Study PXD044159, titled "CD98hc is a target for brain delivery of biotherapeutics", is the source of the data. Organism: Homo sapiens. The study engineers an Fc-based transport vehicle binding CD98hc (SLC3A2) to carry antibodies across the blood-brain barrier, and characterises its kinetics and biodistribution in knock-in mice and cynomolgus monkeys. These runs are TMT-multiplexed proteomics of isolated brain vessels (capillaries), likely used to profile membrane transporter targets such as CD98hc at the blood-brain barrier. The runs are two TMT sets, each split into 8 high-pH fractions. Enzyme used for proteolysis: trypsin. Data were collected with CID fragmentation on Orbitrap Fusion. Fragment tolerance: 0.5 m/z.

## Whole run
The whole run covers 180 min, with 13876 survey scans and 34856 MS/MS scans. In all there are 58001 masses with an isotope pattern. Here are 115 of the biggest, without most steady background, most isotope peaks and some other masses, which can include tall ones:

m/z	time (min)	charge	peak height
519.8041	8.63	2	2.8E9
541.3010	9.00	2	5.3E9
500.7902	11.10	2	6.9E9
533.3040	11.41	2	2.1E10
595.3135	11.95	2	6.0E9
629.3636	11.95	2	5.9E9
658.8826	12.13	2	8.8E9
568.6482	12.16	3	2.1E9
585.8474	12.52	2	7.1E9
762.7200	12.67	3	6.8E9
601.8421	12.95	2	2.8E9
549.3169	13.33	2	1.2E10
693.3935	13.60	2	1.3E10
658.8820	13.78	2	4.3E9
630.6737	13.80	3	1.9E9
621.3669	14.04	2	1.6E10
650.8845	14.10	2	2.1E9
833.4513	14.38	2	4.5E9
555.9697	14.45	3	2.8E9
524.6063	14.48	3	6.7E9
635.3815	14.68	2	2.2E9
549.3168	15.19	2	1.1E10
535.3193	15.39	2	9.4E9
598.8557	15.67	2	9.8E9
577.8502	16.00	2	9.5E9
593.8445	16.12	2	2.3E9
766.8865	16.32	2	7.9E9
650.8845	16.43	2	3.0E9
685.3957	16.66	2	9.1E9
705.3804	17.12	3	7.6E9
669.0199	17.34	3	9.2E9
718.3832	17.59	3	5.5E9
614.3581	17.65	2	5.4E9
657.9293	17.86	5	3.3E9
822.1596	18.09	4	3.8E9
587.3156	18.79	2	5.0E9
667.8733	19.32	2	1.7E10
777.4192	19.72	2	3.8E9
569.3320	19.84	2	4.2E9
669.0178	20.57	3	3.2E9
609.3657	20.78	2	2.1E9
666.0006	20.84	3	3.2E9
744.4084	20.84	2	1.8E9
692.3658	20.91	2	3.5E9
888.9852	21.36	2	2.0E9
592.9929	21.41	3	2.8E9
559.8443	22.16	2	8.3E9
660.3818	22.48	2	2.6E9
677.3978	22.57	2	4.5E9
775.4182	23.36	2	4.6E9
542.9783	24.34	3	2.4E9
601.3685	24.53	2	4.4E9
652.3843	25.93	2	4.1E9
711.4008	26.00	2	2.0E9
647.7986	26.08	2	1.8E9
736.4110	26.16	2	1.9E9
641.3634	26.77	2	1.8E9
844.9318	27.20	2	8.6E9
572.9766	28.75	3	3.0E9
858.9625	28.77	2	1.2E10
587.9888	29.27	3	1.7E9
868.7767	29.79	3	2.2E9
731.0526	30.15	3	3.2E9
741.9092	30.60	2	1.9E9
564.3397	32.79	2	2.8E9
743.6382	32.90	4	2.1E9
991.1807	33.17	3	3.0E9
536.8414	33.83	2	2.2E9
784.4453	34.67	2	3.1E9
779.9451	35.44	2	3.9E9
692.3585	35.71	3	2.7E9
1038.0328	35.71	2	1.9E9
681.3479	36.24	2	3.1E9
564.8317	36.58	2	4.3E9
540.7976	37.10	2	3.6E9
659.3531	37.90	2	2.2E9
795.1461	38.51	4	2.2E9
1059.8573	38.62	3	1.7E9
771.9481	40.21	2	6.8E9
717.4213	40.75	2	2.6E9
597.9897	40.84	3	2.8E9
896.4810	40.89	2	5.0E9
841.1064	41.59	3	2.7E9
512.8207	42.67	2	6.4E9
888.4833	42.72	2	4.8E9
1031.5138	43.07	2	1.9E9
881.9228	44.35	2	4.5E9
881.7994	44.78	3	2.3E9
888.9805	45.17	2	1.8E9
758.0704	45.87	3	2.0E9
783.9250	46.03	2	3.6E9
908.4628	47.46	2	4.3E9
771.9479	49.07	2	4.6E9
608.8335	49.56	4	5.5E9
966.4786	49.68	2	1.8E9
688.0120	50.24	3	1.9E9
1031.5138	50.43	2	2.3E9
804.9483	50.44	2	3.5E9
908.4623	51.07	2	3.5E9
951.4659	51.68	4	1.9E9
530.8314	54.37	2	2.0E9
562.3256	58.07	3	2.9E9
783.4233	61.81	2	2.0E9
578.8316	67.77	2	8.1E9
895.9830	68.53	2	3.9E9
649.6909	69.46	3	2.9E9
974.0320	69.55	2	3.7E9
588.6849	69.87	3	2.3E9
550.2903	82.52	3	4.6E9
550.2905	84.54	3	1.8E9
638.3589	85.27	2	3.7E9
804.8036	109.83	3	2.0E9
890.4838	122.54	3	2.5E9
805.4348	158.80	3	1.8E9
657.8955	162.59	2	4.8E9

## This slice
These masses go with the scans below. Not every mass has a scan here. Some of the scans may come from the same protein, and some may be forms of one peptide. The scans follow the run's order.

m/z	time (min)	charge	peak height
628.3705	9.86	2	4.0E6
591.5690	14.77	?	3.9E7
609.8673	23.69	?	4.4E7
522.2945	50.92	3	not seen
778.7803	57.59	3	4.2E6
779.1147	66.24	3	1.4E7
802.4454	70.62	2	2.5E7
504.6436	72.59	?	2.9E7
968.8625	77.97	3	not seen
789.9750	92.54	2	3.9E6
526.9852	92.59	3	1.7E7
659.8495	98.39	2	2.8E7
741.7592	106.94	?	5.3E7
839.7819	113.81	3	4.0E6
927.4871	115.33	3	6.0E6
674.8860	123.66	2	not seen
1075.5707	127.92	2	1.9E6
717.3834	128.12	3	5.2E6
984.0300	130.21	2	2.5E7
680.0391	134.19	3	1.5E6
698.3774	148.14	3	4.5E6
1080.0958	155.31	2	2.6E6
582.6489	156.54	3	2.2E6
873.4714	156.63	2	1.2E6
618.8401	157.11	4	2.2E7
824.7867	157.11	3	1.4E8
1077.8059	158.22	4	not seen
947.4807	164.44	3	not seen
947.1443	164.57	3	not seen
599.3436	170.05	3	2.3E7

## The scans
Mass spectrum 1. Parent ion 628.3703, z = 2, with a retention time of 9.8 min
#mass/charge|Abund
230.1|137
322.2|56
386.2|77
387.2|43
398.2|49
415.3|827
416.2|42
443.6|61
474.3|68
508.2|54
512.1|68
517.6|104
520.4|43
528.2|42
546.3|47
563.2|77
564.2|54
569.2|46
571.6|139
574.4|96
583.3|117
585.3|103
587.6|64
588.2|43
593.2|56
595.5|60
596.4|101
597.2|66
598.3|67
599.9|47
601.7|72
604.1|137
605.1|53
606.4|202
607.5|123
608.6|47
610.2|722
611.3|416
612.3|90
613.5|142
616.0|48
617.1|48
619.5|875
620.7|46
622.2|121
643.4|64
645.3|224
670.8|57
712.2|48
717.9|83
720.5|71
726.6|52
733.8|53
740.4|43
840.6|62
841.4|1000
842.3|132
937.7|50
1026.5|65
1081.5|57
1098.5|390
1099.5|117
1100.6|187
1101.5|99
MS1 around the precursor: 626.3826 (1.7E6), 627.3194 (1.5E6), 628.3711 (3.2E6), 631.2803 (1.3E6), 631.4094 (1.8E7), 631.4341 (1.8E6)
Peak annotations: 645.3 y6, 841.4 y8 +PV, 599.9 y9^2 +K(+229.16), 415.3 b2 +GK(+229.16), 937.7 b7, 1081.5 b9 +GS, 398.2 b2-17, 583.3 a4, 619.5 parent-18^2, 416.2 b2 iso1, 842.3 y8 iso1
Suggested sequence: GK(+229.16)PVPTQGSR
Assignment confidence: 99%
Competing matches: nothing close

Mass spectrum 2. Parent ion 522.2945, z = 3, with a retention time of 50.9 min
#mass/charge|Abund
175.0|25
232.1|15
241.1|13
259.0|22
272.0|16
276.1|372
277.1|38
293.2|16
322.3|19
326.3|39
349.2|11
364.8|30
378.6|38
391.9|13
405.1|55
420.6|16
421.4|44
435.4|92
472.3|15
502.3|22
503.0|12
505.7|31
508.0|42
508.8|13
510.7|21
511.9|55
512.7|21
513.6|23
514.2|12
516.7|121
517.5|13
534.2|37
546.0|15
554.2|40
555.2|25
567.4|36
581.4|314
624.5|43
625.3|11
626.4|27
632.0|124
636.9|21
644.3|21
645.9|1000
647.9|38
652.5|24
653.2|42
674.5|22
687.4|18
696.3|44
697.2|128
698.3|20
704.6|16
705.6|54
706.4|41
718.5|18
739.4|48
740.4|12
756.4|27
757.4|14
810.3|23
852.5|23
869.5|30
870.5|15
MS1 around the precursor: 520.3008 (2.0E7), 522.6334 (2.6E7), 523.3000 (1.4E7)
Peak annotations: 175.0 y1 +R, 652.5 b3 +(+229.16)-MYQ, 810.3 b5 +AS, 567.4 y5-18, 516.7 parent-18^3
Suggested sequence: (+229.16)-MYQASAVSLLPR
Assignment confidence: 25%
Competing matches: nothing close

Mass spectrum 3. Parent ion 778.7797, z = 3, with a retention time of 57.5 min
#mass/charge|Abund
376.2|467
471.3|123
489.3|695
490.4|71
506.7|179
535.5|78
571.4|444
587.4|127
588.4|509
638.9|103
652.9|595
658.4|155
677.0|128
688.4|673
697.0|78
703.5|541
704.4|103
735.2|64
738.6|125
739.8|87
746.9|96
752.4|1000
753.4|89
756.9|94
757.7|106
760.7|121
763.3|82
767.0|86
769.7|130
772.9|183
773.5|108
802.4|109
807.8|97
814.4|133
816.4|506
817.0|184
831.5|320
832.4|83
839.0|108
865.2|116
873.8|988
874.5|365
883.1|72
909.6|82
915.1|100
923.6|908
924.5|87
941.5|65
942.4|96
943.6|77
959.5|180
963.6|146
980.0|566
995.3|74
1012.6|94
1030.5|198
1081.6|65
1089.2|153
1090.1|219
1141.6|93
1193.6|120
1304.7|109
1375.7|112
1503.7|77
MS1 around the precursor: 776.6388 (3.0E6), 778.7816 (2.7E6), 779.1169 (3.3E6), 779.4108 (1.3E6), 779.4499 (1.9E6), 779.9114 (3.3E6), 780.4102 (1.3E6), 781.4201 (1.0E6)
Peak annotations: 376.2 y1 +K(+229.16), 489.3 y2 +L, 588.4 y3 +V, 703.5 y4 +D, 831.5 y5 +Q, 959.5 y6 +Q, 1030.5 y7 +A, 1193.6 y8 +Y, 839.0 y13^2, 874.5 y14^2 +A, 587.4 b1 +(+229.16)-K(+229.16), 658.4 b2 +A, 1012.6 b6, 1141.6 b7 +E, 571.4 b7^2, 1304.7 b8 +Y, 652.9 b8^2, 1375.7 b9 +A, 688.4 b9^2, 1503.7 b10 +Q, 752.4 b10^2, 816.4 b11^2 +Q, 873.8 b12^2 +D, 923.6 b13^2 +V, 980.0 b14^2 +L, 471.3 y2-18, 814.4 y5-17, 941.5 y6-18, 942.4 y6-17, 506.7 b6^2 or y7-18^2, 772.9 parent-18^3, 490.4 y2 iso1, 704.4 y4 iso1, 832.4 y5 iso1
Suggested sequence: (+229.16)-K(+229.16)APGAEEYAQQDVLK(+229.16)
Assignment confidence: 99%
Competing matches: nothing close

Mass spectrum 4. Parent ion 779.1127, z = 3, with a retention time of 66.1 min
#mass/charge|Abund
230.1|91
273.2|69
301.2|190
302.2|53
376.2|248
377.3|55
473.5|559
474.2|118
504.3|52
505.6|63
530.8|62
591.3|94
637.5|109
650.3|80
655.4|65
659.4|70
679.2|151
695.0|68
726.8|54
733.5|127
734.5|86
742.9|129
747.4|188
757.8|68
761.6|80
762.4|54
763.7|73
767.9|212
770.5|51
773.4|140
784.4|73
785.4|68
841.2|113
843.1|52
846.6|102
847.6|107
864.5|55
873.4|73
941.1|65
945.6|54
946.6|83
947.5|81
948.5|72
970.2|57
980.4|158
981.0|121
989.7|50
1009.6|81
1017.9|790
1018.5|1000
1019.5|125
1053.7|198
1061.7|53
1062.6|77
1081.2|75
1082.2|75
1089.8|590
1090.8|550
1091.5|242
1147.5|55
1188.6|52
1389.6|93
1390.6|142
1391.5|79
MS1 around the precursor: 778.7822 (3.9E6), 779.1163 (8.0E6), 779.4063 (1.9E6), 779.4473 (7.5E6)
Peak annotations: 376.2 y1 +K(+229.16), 733.5 y2 +K(+229.16), 846.6 y3 +L, 945.6 y4 +V, 473.5 y4^2, 530.8 y5^2 +D, 1188.6 y6 +Q, 659.4 y7^2 +Q(+0.98), 695.0 y8^2 +A, 841.2 y10^2 +EY, 941.1 y12^2 +AE, 1017.9 y14^2 +PG, 679.2 y14^3, 301.2 b1 +(+229.16)-A, 655.4 b5, 784.4 b6 +E, 1147.5 b9 +YAQ(+0.98), 1390.6 b11 +QD, 980.4 b14^2 +VLK(+229.16), 273.2 a1, 773.4 parent-18^3, 377.3 y1 iso1, 1391.5 b11 iso1
Suggested sequence: (+229.16)-APGAEEYAQ(+0.98)QDVLK(+229.16)K(+229.16)
Assignment confidence: 90%
Competing matches: (+229.16)-APGAEEYAQQ(+0.98)DVLK(+229.16)K(+229.16) [5%]
Too few site-determining ions to place the modification firmly.

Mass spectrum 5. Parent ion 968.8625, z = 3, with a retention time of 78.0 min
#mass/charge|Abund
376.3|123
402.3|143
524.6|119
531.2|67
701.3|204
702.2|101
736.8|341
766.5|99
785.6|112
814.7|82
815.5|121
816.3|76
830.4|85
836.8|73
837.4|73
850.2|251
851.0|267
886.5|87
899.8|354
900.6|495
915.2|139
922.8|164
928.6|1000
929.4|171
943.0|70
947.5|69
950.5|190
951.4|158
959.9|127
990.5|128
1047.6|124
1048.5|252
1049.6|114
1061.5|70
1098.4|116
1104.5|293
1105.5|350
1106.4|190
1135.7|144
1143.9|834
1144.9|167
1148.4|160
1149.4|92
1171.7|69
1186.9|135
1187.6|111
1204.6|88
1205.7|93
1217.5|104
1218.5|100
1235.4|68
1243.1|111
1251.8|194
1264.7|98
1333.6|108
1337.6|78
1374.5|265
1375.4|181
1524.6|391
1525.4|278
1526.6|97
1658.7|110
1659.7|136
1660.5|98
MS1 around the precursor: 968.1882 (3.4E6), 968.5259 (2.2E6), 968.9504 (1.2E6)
Peak annotations: 531.2 y5, 899.8 y16^2, 830.4 y24^3, 950.5 b8, 1104.5 b10 +PG, 1217.5 b11 +L, 701.3 b13^2 +AL, 736.8 b14^2 +A, 1186.9 b21^2, 815.5 b22^3 +A, 928.6 y17^2 or b17^2, 1047.6 b9 or y9, 1218.5 b11 iso1
Suggested sequence: (+229.16)-GQPAAAPQPGLALAARRHYSEAVADR as its M+2 isotope
Assignment confidence: 45%
Competing matches: nothing close

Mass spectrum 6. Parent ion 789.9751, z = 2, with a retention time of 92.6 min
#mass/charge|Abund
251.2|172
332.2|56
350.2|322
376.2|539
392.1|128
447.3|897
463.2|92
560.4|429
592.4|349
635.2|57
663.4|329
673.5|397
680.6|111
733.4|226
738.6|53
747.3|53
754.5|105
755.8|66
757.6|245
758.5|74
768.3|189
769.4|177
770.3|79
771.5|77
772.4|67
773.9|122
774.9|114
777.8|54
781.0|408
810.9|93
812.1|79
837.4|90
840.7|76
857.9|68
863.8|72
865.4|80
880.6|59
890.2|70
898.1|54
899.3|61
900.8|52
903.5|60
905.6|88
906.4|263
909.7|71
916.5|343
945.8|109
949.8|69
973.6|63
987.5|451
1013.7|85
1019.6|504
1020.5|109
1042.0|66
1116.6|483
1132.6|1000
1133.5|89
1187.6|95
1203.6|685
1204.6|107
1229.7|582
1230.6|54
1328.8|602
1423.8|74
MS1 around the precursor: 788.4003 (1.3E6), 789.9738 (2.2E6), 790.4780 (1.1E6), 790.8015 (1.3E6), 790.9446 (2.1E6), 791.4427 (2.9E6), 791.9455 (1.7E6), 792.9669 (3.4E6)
Peak annotations: 376.2 y1 +K(+229.16), 447.3 y2 +A, 560.4 y3 +I, 673.5 y4 +L, 916.5 y6 +QD, 987.5 y7 +A, 1116.6 y8 +E, 1229.7 y9 +L, 1328.8 y10 +V, 733.4 y11^2 +H, 251.2 b2 +IH, 350.2 b3 +V, 463.2 b4 +L, 592.4 b5 +E, 663.4 b6 +A, 906.4 b8 +QD, 1019.6 b9 +L, 1132.6 b10 +I, 1203.6 b11 +A, 332.2 b3-18, 781.0 parent-18^2, 1020.5 b9 iso1, 1133.5 b10 iso1, 1204.6 b11 iso1, 1230.6 y9 iso1
Suggested sequence: IHVLEAQDLIAK(+229.16)
Assignment confidence: 99%
Competing matches: nothing close

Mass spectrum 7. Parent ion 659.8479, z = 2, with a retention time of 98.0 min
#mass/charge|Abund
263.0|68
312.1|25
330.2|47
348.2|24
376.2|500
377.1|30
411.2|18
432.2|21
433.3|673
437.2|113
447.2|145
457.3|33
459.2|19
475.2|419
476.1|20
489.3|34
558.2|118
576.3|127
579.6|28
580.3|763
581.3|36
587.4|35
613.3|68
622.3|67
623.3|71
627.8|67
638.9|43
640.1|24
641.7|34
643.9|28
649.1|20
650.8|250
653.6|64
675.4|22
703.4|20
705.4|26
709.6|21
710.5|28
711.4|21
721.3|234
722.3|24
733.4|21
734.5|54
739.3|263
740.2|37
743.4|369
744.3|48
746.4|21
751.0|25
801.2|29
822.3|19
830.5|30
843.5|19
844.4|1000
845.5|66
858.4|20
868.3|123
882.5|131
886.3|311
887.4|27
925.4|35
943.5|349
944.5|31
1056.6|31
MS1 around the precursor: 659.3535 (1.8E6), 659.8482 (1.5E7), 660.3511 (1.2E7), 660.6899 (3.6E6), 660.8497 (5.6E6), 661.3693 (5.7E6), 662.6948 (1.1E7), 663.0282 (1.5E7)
Peak annotations: 433.3 y2 +GK(+229.16), 580.3 y3 +F, 743.4 y4 +Y, 844.4 y5 +T, 943.5 y6 +V, 1056.6 y7 +L, 263.0 b2 +M(+15.99)D, 475.2 b4 +LV, 576.3 b5 +T, 739.3 b6 +Y, 886.3 b7 +F, 558.2 b5-18, 721.3 b6-18, 868.3 b7-18, 348.2 a3, 447.2 a4, 376.2 y1 or b3, 650.8 parent-18^2, 476.1 b4 iso1, 581.3 y3 iso1, 722.3 b6-18 iso1, 740.2 b6 iso1, 744.3 y4 iso1, 845.5 y5 iso1, 887.4 b7 iso1, 944.5 y6 iso1
Suggested sequence: M(+15.99)DLVTYFGK(+229.16)
Assignment confidence: 99%
Competing matches: nothing close

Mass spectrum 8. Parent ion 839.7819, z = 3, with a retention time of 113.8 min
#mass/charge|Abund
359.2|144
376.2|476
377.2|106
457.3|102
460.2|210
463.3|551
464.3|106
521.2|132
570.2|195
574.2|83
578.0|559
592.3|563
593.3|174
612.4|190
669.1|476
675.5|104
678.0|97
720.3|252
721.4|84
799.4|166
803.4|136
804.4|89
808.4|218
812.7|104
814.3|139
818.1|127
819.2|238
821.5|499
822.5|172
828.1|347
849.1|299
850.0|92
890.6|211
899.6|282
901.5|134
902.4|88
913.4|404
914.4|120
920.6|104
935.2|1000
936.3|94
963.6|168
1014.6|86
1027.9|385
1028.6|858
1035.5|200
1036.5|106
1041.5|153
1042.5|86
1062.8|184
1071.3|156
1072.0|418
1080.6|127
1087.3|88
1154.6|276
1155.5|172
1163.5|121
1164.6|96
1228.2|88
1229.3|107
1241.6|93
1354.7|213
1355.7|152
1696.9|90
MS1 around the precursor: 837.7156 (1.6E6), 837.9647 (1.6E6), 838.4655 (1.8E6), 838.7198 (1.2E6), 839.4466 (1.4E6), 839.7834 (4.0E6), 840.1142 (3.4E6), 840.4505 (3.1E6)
Peak annotations: 376.2 y1 +K(+229.16), 463.3 y2 +S, 592.3 y3 +E, 720.3 y4 +Q, 821.5 y5 +T, 920.6 y6 +V, 1035.5 y7 +D, 1163.5 y8 +Q, 359.2 b1 +(+229.16)-E, 570.2 b3 +PN, 814.3 b5 +PM(+15.99), 913.4 b6 +V, 457.3 b6^2, 1041.5 b7 +Q, 1154.6 b8 +L, 578.0 b8^2, 1241.6 b9 +S, 1354.7 b10 +I, 678.0 b10^2, 799.4 b12^2 +QD, 1696.9 b13 +V, 849.1 b13^2, 899.6 b14^2 +T, 963.6 b15^2 +Q, 1027.9 b16^2 +E, 1072.0 b17^2 +S, 612.4 b9-18^2, 669.1 b10-18^2, 890.6 b14-18^2, 803.4 y12^2 or y5-18, 377.2 y1 iso1, 464.3 y2 iso1, 593.3 y3 iso1, 721.4 y4 iso1, 822.5 y5 iso1, 914.4 b6 iso1, 1036.5 y7 iso1, 1042.5 b7 iso1, 1155.5 b8 iso1, 1164.6 y8 iso1, 1355.7 b10 iso1
Suggested sequence: (+229.16)-EPNPM(+15.99)VQLSIQDVTQESK(+229.16)
Assignment confidence: 99%
Competing matches: nothing close

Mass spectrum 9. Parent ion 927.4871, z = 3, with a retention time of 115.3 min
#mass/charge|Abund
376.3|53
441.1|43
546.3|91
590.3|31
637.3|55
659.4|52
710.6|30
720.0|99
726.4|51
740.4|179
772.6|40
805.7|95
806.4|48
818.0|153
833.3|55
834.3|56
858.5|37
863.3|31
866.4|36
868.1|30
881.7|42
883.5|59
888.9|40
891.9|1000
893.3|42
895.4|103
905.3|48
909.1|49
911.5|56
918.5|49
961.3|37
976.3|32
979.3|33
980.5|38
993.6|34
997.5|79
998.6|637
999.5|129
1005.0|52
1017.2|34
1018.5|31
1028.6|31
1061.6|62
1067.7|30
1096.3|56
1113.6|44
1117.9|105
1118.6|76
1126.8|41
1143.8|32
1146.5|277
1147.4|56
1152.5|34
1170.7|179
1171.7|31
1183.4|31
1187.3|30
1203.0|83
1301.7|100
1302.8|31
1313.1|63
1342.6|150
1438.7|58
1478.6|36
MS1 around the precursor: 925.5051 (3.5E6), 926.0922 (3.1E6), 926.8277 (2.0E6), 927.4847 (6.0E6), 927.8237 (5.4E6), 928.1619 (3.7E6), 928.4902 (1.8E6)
Peak annotations: 376.3 y1 +K(+229.16), 546.3 y3 +GI, 659.4 y4 +L, 772.6 y5 +L, 998.6 y7 +PE, 1113.6 y8 +D, 1170.7 y9 +G, 1301.7 y10 +M, 1438.7 y11 +H, 720.0 y11^2, 818.0 y13^2 +PV, 1067.7 y18^2, 590.3 b3 +(+229.16)-C(+57.02)SL, 833.3 b6 +GGE, 961.3 b7 +Q, 1018.5 b8 +G, 1342.6 b11 +QPV, 740.4 b12^2 +H, 805.7 b13^2 +M, 834.3 b14^2 +G, 891.9 b15^2 +D, 1005.0 b17^2 +PE, 1061.6 b18^2 +L, 1117.9 b19^2 +L, 1203.0 b21^2 +GI, 1146.5 b9 or b20^2, 999.5 y7 iso1, 1171.7 y9 iso1, 1302.8 y10 iso1
Suggested sequence: (+229.16)-C(+57.02)SLGGEQGQPVHMGDPELLGIK(+229.16)
Assignment confidence: 99%
Competing matches: nothing close

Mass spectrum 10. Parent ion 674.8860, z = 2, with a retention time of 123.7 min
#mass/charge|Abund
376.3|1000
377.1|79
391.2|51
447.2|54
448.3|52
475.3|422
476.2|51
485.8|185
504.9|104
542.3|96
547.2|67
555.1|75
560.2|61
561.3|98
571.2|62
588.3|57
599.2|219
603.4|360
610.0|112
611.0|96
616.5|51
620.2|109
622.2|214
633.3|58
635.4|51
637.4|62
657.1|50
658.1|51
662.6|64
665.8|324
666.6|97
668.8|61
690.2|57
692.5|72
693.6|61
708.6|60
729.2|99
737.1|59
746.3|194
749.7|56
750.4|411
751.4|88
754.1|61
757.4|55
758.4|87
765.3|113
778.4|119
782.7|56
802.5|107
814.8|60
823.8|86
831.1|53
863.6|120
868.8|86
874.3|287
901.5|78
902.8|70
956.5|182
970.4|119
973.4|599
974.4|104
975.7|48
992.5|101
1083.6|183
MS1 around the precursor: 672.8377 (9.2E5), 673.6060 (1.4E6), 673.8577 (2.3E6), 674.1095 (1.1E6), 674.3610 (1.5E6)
Peak annotations: 376.3 y1 +K(+229.16), 475.3 y2 +V, 603.4 y3 +Q, 750.4 y4 +F, 863.6 y5 +L, 992.5 y6 +E, 561.3 y7^2 +E, 599.2 b5, 746.3 b6 +F, 874.3 b7 +Q, 973.4 b8 +V, 729.2 b6-17, 956.5 b8-17, 665.8 parent-18^2, 377.1 y1 iso1, 476.2 y2 iso1, 751.4 y4 iso1, 974.4 b8 iso1
Suggested sequence: NLEELFQVK(+229.16)
Assignment confidence: 99%
Competing matches: nothing close

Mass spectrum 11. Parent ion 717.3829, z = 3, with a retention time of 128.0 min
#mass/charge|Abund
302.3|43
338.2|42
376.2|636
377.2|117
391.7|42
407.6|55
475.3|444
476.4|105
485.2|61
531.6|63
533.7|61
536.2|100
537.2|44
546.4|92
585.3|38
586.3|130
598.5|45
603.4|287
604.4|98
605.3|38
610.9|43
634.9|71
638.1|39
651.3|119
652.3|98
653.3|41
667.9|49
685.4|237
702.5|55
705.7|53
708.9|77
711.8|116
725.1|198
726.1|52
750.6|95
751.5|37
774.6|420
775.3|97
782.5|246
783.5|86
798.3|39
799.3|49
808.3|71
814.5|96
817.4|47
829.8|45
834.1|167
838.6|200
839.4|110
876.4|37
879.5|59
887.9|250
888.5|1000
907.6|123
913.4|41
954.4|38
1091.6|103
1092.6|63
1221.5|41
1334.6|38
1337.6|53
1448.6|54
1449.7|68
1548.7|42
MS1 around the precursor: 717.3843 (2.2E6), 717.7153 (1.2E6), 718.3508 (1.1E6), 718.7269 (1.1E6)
Peak annotations: 376.2 y1 +K(+229.16), 475.3 y2 +V, 603.4 y3 +Q, 302.3 y3^2, 702.5 y4 +V, 817.4 y5 +D, 638.1 y9^2, 750.6 y11^2 +PQ, 808.3 y12^2 +D, 536.2 b4, 651.3 b5 +D, 876.4 b7 +PQ, 546.4 b9^2 +SQ, 610.9 b10^2 +E, 1448.6 b12 +LD, 725.1 b12^2, 774.6 b13^2 +V, 838.6 b14^2 +Q, 887.9 b15^2 +V, 586.3 y3-17, 685.4 y4-17, 377.2 y1 iso1, 476.4 y2 iso1, 604.4 y3 iso1
Suggested sequence: FFLQDPQSQELDVQVK(+229.16)
Assignment confidence: 99%
Competing matches: nothing close

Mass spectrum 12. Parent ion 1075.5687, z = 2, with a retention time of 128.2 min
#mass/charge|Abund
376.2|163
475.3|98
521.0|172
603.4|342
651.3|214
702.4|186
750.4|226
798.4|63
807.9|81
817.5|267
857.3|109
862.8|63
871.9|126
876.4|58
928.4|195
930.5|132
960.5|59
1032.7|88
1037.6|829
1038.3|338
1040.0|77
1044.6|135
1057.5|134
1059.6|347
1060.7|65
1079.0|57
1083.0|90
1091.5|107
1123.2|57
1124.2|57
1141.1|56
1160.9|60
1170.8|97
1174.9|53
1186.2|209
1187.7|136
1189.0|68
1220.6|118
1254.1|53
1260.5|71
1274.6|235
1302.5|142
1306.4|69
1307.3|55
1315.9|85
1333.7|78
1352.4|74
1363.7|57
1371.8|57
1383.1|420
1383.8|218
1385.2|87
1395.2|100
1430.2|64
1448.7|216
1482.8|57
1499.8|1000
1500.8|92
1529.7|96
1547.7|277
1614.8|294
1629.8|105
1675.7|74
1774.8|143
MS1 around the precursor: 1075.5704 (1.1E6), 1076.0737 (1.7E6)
Same neutral mass as scan 11, in a different charge state and at about the same time. The peaks in common include scan 11's b12, y1, y2, y3, y4, y5, y11^2 and y12^2.
Peak annotations: 376.2 y1 +K(+229.16), 475.3 y2 +V, 603.4 y3 +Q, 702.4 y4 +V, 817.5 y5 +D, 930.5 y6 +L, 1059.6 y7 +E, 1187.7 y8 +Q, 1274.6 y9 +S, 1499.8 y11 +PQ, 750.4 y11^2, 1614.8 y12 +D, 807.9 y12^2, 871.9 y13^2 +Q, 928.4 y14^2 +L, 651.3 b5, 876.4 b7 +PQ, 1091.5 b9 +SQ, 1220.6 b10 +E, 1333.7 b11 +L, 1448.7 b12 +D, 1547.7 b13 +V, 1675.7 b14 +Q, 1774.8 b15 +V, 1482.8 y11-17, 862.8 y13-18^2, 1529.7 b13-18, 1060.7 y7 iso1, 1500.8 y11 iso1
Suggested sequence: FFLQDPQSQELDVQVK(+229.16)
Assignment confidence: 99%
Competing matches: nothing close

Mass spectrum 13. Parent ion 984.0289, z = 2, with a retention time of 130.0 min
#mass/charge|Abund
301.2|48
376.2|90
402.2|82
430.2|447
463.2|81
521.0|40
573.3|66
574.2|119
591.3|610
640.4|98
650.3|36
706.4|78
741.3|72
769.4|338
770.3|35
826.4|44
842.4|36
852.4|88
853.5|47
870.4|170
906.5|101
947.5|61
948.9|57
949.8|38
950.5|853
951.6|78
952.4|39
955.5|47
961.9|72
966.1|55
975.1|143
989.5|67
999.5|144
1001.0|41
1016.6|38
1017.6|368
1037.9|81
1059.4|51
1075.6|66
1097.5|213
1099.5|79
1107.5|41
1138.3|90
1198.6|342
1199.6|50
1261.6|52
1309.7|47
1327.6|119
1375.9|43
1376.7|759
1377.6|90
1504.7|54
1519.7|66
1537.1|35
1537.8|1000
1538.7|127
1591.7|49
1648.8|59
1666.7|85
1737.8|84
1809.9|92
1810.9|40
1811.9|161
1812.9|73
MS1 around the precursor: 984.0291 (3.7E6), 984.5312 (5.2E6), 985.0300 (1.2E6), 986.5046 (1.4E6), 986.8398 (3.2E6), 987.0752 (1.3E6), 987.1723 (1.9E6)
Peak annotations: 376.2 y1 +K(+229.16), 463.2 y2 +S, 591.3 y3 +Q, 706.4 y4 +D, 950.5 y6 +PF, 1097.5 y7 +F, 1198.6 y8 +T, 1327.6 y9 +E, 1537.8 y11 +PL, 1666.7 y12 +E, 301.2 b1 +(+229.16)-A, 430.2 b2 +E, 640.4 b4 +PL, 769.4 b5 +E, 870.4 b6 +T, 1017.6 b7 +F, 1261.6 b9 +PF, 1376.7 b10 +D, 1504.7 b11 +Q, 1591.7 b12 +S, 573.3 y3-18, 574.2 y3-17, 1309.7 y9-18, 1519.7 y11-18, 1648.8 y12-18, 852.4 b6-18, 999.5 b7-18, 402.2 a2, 741.3 a5, 842.4 a6, 989.5 a7, 975.1 parent-18^2, 770.3 b5 iso1, 951.6 y6 iso1, 1199.6 y8 iso1, 1377.6 b10 iso1, 1538.7 y11 iso1
Suggested sequence: (+229.16)-AEPLETFPFDQSK(+229.16)
Assignment confidence: 99%
Competing matches: nothing close

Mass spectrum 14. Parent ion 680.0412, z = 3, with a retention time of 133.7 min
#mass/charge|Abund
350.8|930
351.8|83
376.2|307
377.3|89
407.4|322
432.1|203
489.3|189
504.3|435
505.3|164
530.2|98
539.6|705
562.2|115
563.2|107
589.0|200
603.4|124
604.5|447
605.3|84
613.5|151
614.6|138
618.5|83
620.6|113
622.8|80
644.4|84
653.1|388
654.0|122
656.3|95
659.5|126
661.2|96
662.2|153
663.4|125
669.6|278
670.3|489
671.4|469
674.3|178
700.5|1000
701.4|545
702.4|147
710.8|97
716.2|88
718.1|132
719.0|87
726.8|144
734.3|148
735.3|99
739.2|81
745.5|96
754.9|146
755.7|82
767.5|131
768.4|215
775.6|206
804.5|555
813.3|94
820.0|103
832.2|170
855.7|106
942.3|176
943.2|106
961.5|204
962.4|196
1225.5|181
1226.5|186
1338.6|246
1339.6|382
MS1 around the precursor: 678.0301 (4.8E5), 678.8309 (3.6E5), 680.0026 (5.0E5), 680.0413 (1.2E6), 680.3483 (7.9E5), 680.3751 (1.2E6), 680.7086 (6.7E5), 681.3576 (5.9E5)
Peak annotations: 376.2 y1 +K(+229.16), 504.3 y2 +Q, 603.4 y3 +V, 700.5 y4 +P, 350.8 y4^2, 813.3 y5 +L, 407.4 y5^2, 589.0 y8^2 +VTY, 653.1 y9^2 +Q, 754.9 y11^2 +GF, 530.2 b5, 734.3 b7 +GF, 432.1 b8^2 +Q, 961.5 b9 +V, 1225.5 b11 +TY, 613.5 b11^2, 1338.6 b12 +L, 670.3 b12^2, 768.4 b14^2 +PV, 716.2 b7-18, 604.5 b11-18^2, 674.3 parent-18^3, 377.3 y1 iso1, 505.3 y2 iso1, 701.4 y4 iso1
Suggested sequence: SLEAEGFQVTYLPVQK(+229.16)
Assignment confidence: 99%
Competing matches: nothing close

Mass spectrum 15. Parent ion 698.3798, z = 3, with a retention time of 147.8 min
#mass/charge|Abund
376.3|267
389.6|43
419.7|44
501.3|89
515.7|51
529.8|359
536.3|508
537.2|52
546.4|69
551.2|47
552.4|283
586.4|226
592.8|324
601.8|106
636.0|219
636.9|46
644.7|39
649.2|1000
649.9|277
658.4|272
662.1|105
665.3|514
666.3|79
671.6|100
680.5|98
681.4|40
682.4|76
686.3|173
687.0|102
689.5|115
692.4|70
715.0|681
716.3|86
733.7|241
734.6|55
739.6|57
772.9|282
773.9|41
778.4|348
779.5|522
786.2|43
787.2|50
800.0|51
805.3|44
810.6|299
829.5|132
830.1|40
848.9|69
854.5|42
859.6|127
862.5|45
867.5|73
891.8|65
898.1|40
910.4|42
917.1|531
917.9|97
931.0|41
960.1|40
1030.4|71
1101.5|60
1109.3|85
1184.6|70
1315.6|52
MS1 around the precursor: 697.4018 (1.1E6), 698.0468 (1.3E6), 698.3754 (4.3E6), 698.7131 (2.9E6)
Peak annotations: 376.3 y1 +K(+229.16), 536.3 y2 +C(+57.02), 665.3 y3 +E, 778.4 y4 +L, 586.4 b3 +(+229.16)-LQD, 1030.4 b7, 515.7 b7^2, 1101.5 b8 +A, 551.2 b8^2, 601.8 b9^2 +T, 1315.6 b10 +L, 658.4 b10^2, 715.0 b11^2 +L, 779.5 b12^2 +E, 859.6 b13^2 +C(+57.02), 1184.6 b9-18, 592.8 b9-18^2, 649.2 b10-18^2, 537.2 y2 iso1, 666.3 y3 iso1
Suggested sequence: (+229.16)-LQDEDTVATLLEC(+57.02)K(+229.16)
Assignment confidence: 99%
Competing matches: nothing close

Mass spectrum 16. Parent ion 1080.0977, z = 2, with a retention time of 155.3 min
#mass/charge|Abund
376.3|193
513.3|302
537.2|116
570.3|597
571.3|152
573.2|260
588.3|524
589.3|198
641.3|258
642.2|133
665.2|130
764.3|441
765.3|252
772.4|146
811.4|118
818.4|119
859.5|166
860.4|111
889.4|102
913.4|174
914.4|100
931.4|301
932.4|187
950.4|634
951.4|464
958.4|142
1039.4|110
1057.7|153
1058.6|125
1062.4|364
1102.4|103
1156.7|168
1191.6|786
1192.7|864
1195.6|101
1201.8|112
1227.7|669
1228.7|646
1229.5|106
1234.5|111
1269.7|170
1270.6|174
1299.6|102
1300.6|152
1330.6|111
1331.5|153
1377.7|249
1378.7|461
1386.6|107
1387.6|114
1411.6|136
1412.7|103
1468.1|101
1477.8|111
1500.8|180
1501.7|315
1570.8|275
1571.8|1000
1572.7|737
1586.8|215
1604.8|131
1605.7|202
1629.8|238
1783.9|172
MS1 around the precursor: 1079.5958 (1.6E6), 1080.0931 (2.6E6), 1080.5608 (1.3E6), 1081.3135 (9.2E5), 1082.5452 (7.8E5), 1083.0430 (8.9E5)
Peak annotations: 376.3 y1 +K(+229.16), 588.3 y3 +PD, 889.4 y5 +WD, 1386.6 y10, 1501.7 y11 +D, 513.3 b3 +(+229.16)-IAV, 570.3 b4 +G, 772.4 b6 +SD, 958.4 b8 +AD, 1156.7 b10 +VV, 1269.7 b11 +I, 1570.8 b13 +WD, 571.3 b4 iso1, 589.3 y3 iso1, 1387.6 y10 iso1
Suggested sequence: (+229.16)-IAVGSDADVVIWDPDK(+229.16) as its M+1 isotope
Assignment confidence: 85%
Competing matches: nothing close

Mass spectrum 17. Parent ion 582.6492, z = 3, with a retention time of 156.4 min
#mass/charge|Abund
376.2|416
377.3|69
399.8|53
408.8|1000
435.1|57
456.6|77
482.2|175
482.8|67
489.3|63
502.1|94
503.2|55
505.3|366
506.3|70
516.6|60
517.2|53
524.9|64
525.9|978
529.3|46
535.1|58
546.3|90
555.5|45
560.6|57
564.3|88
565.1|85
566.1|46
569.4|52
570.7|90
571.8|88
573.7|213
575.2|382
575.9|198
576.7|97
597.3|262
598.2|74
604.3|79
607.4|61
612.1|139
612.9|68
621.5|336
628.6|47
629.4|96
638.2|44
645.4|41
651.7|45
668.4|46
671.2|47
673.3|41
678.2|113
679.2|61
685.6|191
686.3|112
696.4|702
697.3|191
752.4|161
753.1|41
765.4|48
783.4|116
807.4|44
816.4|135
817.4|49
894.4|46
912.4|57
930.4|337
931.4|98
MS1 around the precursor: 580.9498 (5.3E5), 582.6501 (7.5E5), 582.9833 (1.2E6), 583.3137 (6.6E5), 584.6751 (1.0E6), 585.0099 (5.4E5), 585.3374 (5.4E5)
Peak annotations: 376.2 y1 +K(+229.16), 505.3 y2 +E, 604.3 y3 +V, 816.4 y5 +PD, 408.8 y5^2, 482.2 y6^2 +F, 525.9 y7^2 +S, 575.2 y8^2 +V, 752.4 y11^2 +PAW, 597.3 b5, 696.4 b6 +V, 783.4 b7 +S, 930.4 b8 +F, 621.5 b11^2 +PDV, 686.3 b12^2 +E, 765.4 b7-18, 377.3 y1 iso1, 506.3 y2 iso1, 598.2 b5 iso1, 697.3 b6 iso1, 817.4 y5 iso1, 931.4 b8 iso1
Suggested sequence: ELPAWVSFPDVEK(+229.16)
Assignment confidence: 99%
Competing matches: nothing close

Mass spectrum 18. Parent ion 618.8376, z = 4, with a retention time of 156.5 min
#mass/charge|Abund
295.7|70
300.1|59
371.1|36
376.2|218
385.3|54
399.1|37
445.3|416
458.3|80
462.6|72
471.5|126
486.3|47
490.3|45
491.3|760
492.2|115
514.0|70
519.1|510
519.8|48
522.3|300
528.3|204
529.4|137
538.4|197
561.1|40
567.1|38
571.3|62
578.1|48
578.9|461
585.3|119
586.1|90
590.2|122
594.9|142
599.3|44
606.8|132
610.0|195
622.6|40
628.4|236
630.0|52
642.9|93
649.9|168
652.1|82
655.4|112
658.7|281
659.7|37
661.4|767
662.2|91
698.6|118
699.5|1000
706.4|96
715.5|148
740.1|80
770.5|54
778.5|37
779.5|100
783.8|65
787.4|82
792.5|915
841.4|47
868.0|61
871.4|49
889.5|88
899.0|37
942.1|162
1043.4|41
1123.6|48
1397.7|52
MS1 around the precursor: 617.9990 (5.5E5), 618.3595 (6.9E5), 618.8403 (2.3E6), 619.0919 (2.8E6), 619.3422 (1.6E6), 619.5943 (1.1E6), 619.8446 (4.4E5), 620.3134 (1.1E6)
Peak annotations: 376.2 y1 +K(+229.16), 491.3 y2 +D, 590.2 y3 +V, 295.7 y3^2, 889.5 y6 +PSD, 445.3 y6^2, 538.4 y7^2 +W, 594.9 y8^2 +L, 658.7 y9^2 +Q, 715.5 y10^2 +L, 779.5 y11^2 +Q, 458.3 b2 +(+229.16)-VE, 571.3 b3 +L, 787.4 b5 +SE, 1043.4 b7 +QQ, 522.3 b7^2, 578.9 b8^2 +L, 642.9 b9^2 +Q, 1397.7 b10 +L, 699.5 b10^2, 942.1 b14^2, 871.4 y6-18, 649.9 y9-18^2, 706.4 y10-18^2, 899.0 y13-18^2, 792.5 y5 or b11^2, 492.2 y2 iso1
Suggested sequence: (+229.16)-VELSEQQLQLWPSDVDK(+229.16)
Assignment confidence: 99%
Competing matches: nothing close

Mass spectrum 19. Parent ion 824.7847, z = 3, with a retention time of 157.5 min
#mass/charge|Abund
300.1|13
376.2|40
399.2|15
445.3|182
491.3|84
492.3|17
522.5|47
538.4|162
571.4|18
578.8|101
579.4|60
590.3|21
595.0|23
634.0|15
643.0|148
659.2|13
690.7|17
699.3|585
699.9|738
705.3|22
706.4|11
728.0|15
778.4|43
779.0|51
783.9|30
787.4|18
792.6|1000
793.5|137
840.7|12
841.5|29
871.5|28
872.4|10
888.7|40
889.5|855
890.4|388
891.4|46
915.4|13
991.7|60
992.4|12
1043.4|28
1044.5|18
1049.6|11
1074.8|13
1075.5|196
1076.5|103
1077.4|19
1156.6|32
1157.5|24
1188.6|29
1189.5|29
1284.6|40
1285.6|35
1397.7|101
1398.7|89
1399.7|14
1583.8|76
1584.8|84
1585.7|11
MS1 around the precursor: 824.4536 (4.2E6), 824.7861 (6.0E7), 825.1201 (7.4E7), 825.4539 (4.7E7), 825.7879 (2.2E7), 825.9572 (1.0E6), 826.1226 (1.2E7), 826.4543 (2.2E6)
The same neutral mass as scan 18, in a different charge state. The peaks in common include scan 18's b10^2, y1, y2, y3, y6, y6^2, y7^2 and y8^2.
Peak annotations: 376.2 y1 +K(+229.16), 491.3 y2 +D, 590.3 y3 +V, 705.3 y4 +D, 889.5 y6 +PS, 445.3 y6^2, 1075.5 y7 +W, 538.4 y7^2, 1188.6 y8 +L, 595.0 y8^2, 787.4 b5, 1043.4 b7 +QQ, 1156.6 b8 +L, 578.8 b8^2, 1284.6 b9 +Q, 643.0 b9^2, 1397.7 b10 +L, 699.3 b10^2, 1583.8 b11 +W, 792.6 b11^2, 991.7 b15^2, 871.5 y6-18, 492.3 y2 iso1, 706.4 y4 iso1, 872.4 y6-18 iso1, 890.4 y6 iso1, 1044.5 b7 iso1, 1076.5 y7 iso1, 1157.5 b8 iso1, 1285.6 b9 iso1, 1398.7 b10 iso1, 1584.8 b11 iso1
Suggested sequence: (+229.16)-VELSEQQLQLWPSDVDK(+229.16)
Assignment confidence: 99%
Competing matches: nothing close

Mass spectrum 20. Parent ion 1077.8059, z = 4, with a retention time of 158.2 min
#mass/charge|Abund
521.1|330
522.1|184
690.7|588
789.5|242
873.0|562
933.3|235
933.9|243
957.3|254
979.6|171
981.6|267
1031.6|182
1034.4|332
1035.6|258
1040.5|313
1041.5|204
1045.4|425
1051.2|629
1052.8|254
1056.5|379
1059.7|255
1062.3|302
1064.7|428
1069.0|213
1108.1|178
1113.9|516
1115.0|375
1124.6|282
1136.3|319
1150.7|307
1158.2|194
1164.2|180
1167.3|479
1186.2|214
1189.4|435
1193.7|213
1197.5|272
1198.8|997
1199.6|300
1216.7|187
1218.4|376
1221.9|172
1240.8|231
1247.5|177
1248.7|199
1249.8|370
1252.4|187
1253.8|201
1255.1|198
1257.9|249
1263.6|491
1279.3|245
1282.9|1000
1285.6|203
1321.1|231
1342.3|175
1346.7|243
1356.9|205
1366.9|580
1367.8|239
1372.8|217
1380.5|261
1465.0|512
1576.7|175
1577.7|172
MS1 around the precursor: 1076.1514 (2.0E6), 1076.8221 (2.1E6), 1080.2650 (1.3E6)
Peak annotations: 1380.5 y10, 1576.7 y12 +PV, 873.0 y14^2 +PA, 957.3 y16^2 +PA, 1221.9 y22^2, 1198.8 b18^2, 1247.5 b19^2 +P, 1282.9 b20^2 +A, 1465.0 b24^2, 1366.9 b22^2 or y25^2, 1577.7 y12 iso1
Suggested sequence: (+229.16)-K(+229.16)AEDLDFWLSTTPPPAPAPAPAPVPSTDEC(+57.02)EDAK(+229.16)
Assignment confidence: 90%
Competing matches: nothing close

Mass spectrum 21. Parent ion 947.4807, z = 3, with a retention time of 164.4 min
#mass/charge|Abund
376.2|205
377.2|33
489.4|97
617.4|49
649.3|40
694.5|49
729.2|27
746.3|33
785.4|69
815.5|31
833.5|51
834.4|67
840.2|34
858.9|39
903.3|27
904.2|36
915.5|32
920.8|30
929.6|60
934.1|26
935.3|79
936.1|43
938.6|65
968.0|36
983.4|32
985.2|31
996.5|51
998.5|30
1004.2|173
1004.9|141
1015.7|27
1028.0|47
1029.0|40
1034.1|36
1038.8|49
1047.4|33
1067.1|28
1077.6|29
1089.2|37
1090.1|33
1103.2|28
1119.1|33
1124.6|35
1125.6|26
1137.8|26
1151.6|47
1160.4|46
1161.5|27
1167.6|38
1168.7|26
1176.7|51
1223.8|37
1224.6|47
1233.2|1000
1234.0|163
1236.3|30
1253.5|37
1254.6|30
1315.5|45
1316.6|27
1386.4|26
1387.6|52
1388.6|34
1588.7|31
Peak annotations: 376.2 y1 +K(+229.16), 489.4 y2 +L, 617.4 y3 +Q, 833.5 y5 +SE, 996.5 y6 +Y, 1124.6 y7 +Q, 1253.5 y8 +E, 1004.2 b16^2, 1047.4 b17^2 +S, 815.5 y5-18, 649.3 b10-18^2, 377.2 y1 iso1, 1125.6 y7 iso1, 1254.6 y8 iso1
Suggested sequence: (+229.16)-YEFGAC(+57.02)TGSLASLEQYSEQLK(+229.16) as its M+1 isotope
Assignment confidence: 70%
Competing matches: nothing close

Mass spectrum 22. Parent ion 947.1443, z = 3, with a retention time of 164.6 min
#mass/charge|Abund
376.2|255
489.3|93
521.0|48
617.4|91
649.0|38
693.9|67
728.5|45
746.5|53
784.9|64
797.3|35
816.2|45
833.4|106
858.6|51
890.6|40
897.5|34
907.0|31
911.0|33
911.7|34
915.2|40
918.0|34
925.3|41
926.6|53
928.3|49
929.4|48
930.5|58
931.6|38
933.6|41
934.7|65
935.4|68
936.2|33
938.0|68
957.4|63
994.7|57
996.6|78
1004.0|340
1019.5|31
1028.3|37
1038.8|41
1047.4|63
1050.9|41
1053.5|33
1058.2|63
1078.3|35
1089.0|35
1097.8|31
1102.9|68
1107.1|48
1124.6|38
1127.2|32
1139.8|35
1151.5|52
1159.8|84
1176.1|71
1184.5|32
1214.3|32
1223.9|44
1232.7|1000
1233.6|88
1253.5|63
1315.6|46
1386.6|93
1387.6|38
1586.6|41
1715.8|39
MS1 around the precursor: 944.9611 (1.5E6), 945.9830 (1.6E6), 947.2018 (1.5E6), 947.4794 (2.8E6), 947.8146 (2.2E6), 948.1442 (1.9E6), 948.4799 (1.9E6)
Peak annotations: 376.2 y1 +K(+229.16), 489.3 y2 +L, 617.4 y3 +Q, 746.5 y4 +E, 833.4 y5 +S, 996.6 y6 +Y, 1124.6 y7 +Q, 1253.5 y8 +E, 1159.8 y19^2, 797.3 b5, 957.4 b6 +C(+57.02), 1315.6 b10, 1386.6 b11 +A, 693.9 b11^2, 1586.6 b13 +SL, 1715.8 b14 +E, 858.6 b14^2, 1004.0 b16^2 +QY, 1047.4 b17^2 +S, 1176.1 b19^2 +EQ, 1232.7 b20^2 +L, 1184.5 b9-18, 784.9 b13-18^2, 1387.6 b11 iso1
Suggested sequence: (+229.16)-YEFGAC(+57.02)TGSLASLEQYSEQLK(+229.16)
Assignment confidence: 99%
Competing matches: nothing close

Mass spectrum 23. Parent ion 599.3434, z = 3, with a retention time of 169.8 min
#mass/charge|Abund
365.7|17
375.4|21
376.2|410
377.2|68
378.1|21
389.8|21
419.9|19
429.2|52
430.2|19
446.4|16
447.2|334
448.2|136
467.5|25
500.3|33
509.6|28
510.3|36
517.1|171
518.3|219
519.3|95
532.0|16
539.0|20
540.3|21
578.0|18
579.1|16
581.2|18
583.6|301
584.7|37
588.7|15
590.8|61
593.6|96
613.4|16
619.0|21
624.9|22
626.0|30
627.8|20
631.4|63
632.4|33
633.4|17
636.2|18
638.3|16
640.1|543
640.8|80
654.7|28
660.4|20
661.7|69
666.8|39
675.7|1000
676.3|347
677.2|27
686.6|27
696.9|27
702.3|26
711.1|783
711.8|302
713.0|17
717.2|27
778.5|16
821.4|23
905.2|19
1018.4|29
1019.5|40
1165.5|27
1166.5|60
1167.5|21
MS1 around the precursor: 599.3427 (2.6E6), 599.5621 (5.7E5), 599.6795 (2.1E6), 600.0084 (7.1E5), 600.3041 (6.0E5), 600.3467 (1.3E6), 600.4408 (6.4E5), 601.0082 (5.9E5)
Peak annotations: 376.2 y1 +K(+229.16), 447.2 y2 +A, 518.3 y3 +A, 631.4 y4 +L, 389.8 y5^2 +F, 1018.4 b9, 1165.5 b10 +F, 583.6 b10^2, 640.1 b11^2 +L, 675.7 b12^2 +A, 711.1 b13^2 +A, 500.3 y3-18, 593.6 parent-18^3, 377.2 y1 iso1, 448.2 y2 iso1, 519.3 y3 iso1, 632.4 y4 iso1
Suggested sequence: HLVDPIDDLFLAAK(+229.16)
Assignment confidence: 99%
Competing matches: nothing close

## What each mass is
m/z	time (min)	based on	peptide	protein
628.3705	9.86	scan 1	GK(+229.16)PVPTQGSR	CNP
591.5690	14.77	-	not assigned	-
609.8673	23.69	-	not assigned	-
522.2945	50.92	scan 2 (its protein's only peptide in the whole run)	(+229.16)-MYQASAVSLLPR (only a guess)	POLR1E, if the peptide is right (rests on one peptide)
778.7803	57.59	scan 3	(+229.16)-K(+229.16)APGAEEYAQQDVLK(+229.16)	CNP
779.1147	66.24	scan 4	(+229.16)-APGAEEYAQ(+0.98)QDVLK(+229.16)K(+229.16) (site uncertain)	CNP
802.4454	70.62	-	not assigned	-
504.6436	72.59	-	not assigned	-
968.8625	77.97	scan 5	(+229.16)-GQPAAAPQPGLALAARRHYSEAVADR as its M+2 isotope (only a guess)	GLUD1, if the peptide is right
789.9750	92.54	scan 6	IHVLEAQDLIAK(+229.16)	ESYT1
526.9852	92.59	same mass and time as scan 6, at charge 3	IHVLEAQDLIAK(+229.16)	ESYT1
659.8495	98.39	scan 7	M(+15.99)DLVTYFGK(+229.16)	CNP
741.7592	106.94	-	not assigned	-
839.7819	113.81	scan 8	(+229.16)-EPNPM(+15.99)VQLSIQDVTQESK(+229.16)	ESYT1
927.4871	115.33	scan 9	(+229.16)-C(+57.02)SLGGEQGQPVHMGDPELLGIK(+229.16)	DGLUCY
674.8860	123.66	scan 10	NLEELFQVK(+229.16)	CGNL1
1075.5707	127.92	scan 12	FFLQDPQSQELDVQVK(+229.16)	ESYT1
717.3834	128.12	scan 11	FFLQDPQSQELDVQVK(+229.16)	ESYT1
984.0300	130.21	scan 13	(+229.16)-AEPLETFPFDQSK(+229.16)	SQOR
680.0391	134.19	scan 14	SLEAEGFQVTYLPVQK(+229.16)	NFS1
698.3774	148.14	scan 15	(+229.16)-LQDEDTVATLLEC(+57.02)K(+229.16)	CNP
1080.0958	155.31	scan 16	(+229.16)-IAVGSDADVVIWDPDK(+229.16) as its M+1 isotope	CRMP1
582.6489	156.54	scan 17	ELPAWVSFPDVEK(+229.16)	ESYT1
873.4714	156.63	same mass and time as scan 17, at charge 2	ELPAWVSFPDVEK(+229.16)	ESYT1
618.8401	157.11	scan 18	(+229.16)-VELSEQQLQLWPSDVDK(+229.16)	CNP
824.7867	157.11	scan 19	(+229.16)-VELSEQQLQLWPSDVDK(+229.16)	CNP
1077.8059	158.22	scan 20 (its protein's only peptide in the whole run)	(+229.16)-K(+229.16)AEDLDFWLSTTPPPAPAPAPAPVPSTDEC(+57.02)EDAK(+229.16)	AP3D1 (rests on one peptide)
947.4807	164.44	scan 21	(+229.16)-YEFGAC(+57.02)TGSLASLEQYSEQLK(+229.16) as its M+1 isotope (uncertain)	DGLUCY, if the peptide is right
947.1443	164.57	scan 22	(+229.16)-YEFGAC(+57.02)TGSLASLEQYSEQLK(+229.16)	DGLUCY
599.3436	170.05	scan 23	HLVDPIDDLFLAAK(+229.16)	DGLUCY

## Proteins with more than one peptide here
- Scans 1, 3, 4, 7, 15, 18 and 19: 6 peptides of 2',3'-cyclic-nucleotide 3'-phosphodiesterase (CNP, P09543). These scans cover residues 37-50, 236-244, 261-276, 300-316 and 401-410 of its 421 residues.
- Scans 6, 8, 11, 12 and 17: 4 peptides of Extended synaptotagmin-1 (ESYT1, Q9BSJ8). These scans cover residues 126-138, 498-515, 531-546 and 651-662 of its 1104 residues.
- Scans 9, 22 and 23: 3 peptides of D-glutamate cyclase, mitochondrial (DGLUCY, Q7Z3D6). These scans cover residues 95-115, 182-203 and 455-468 of its 616 residues. Scan 21 may belong here too.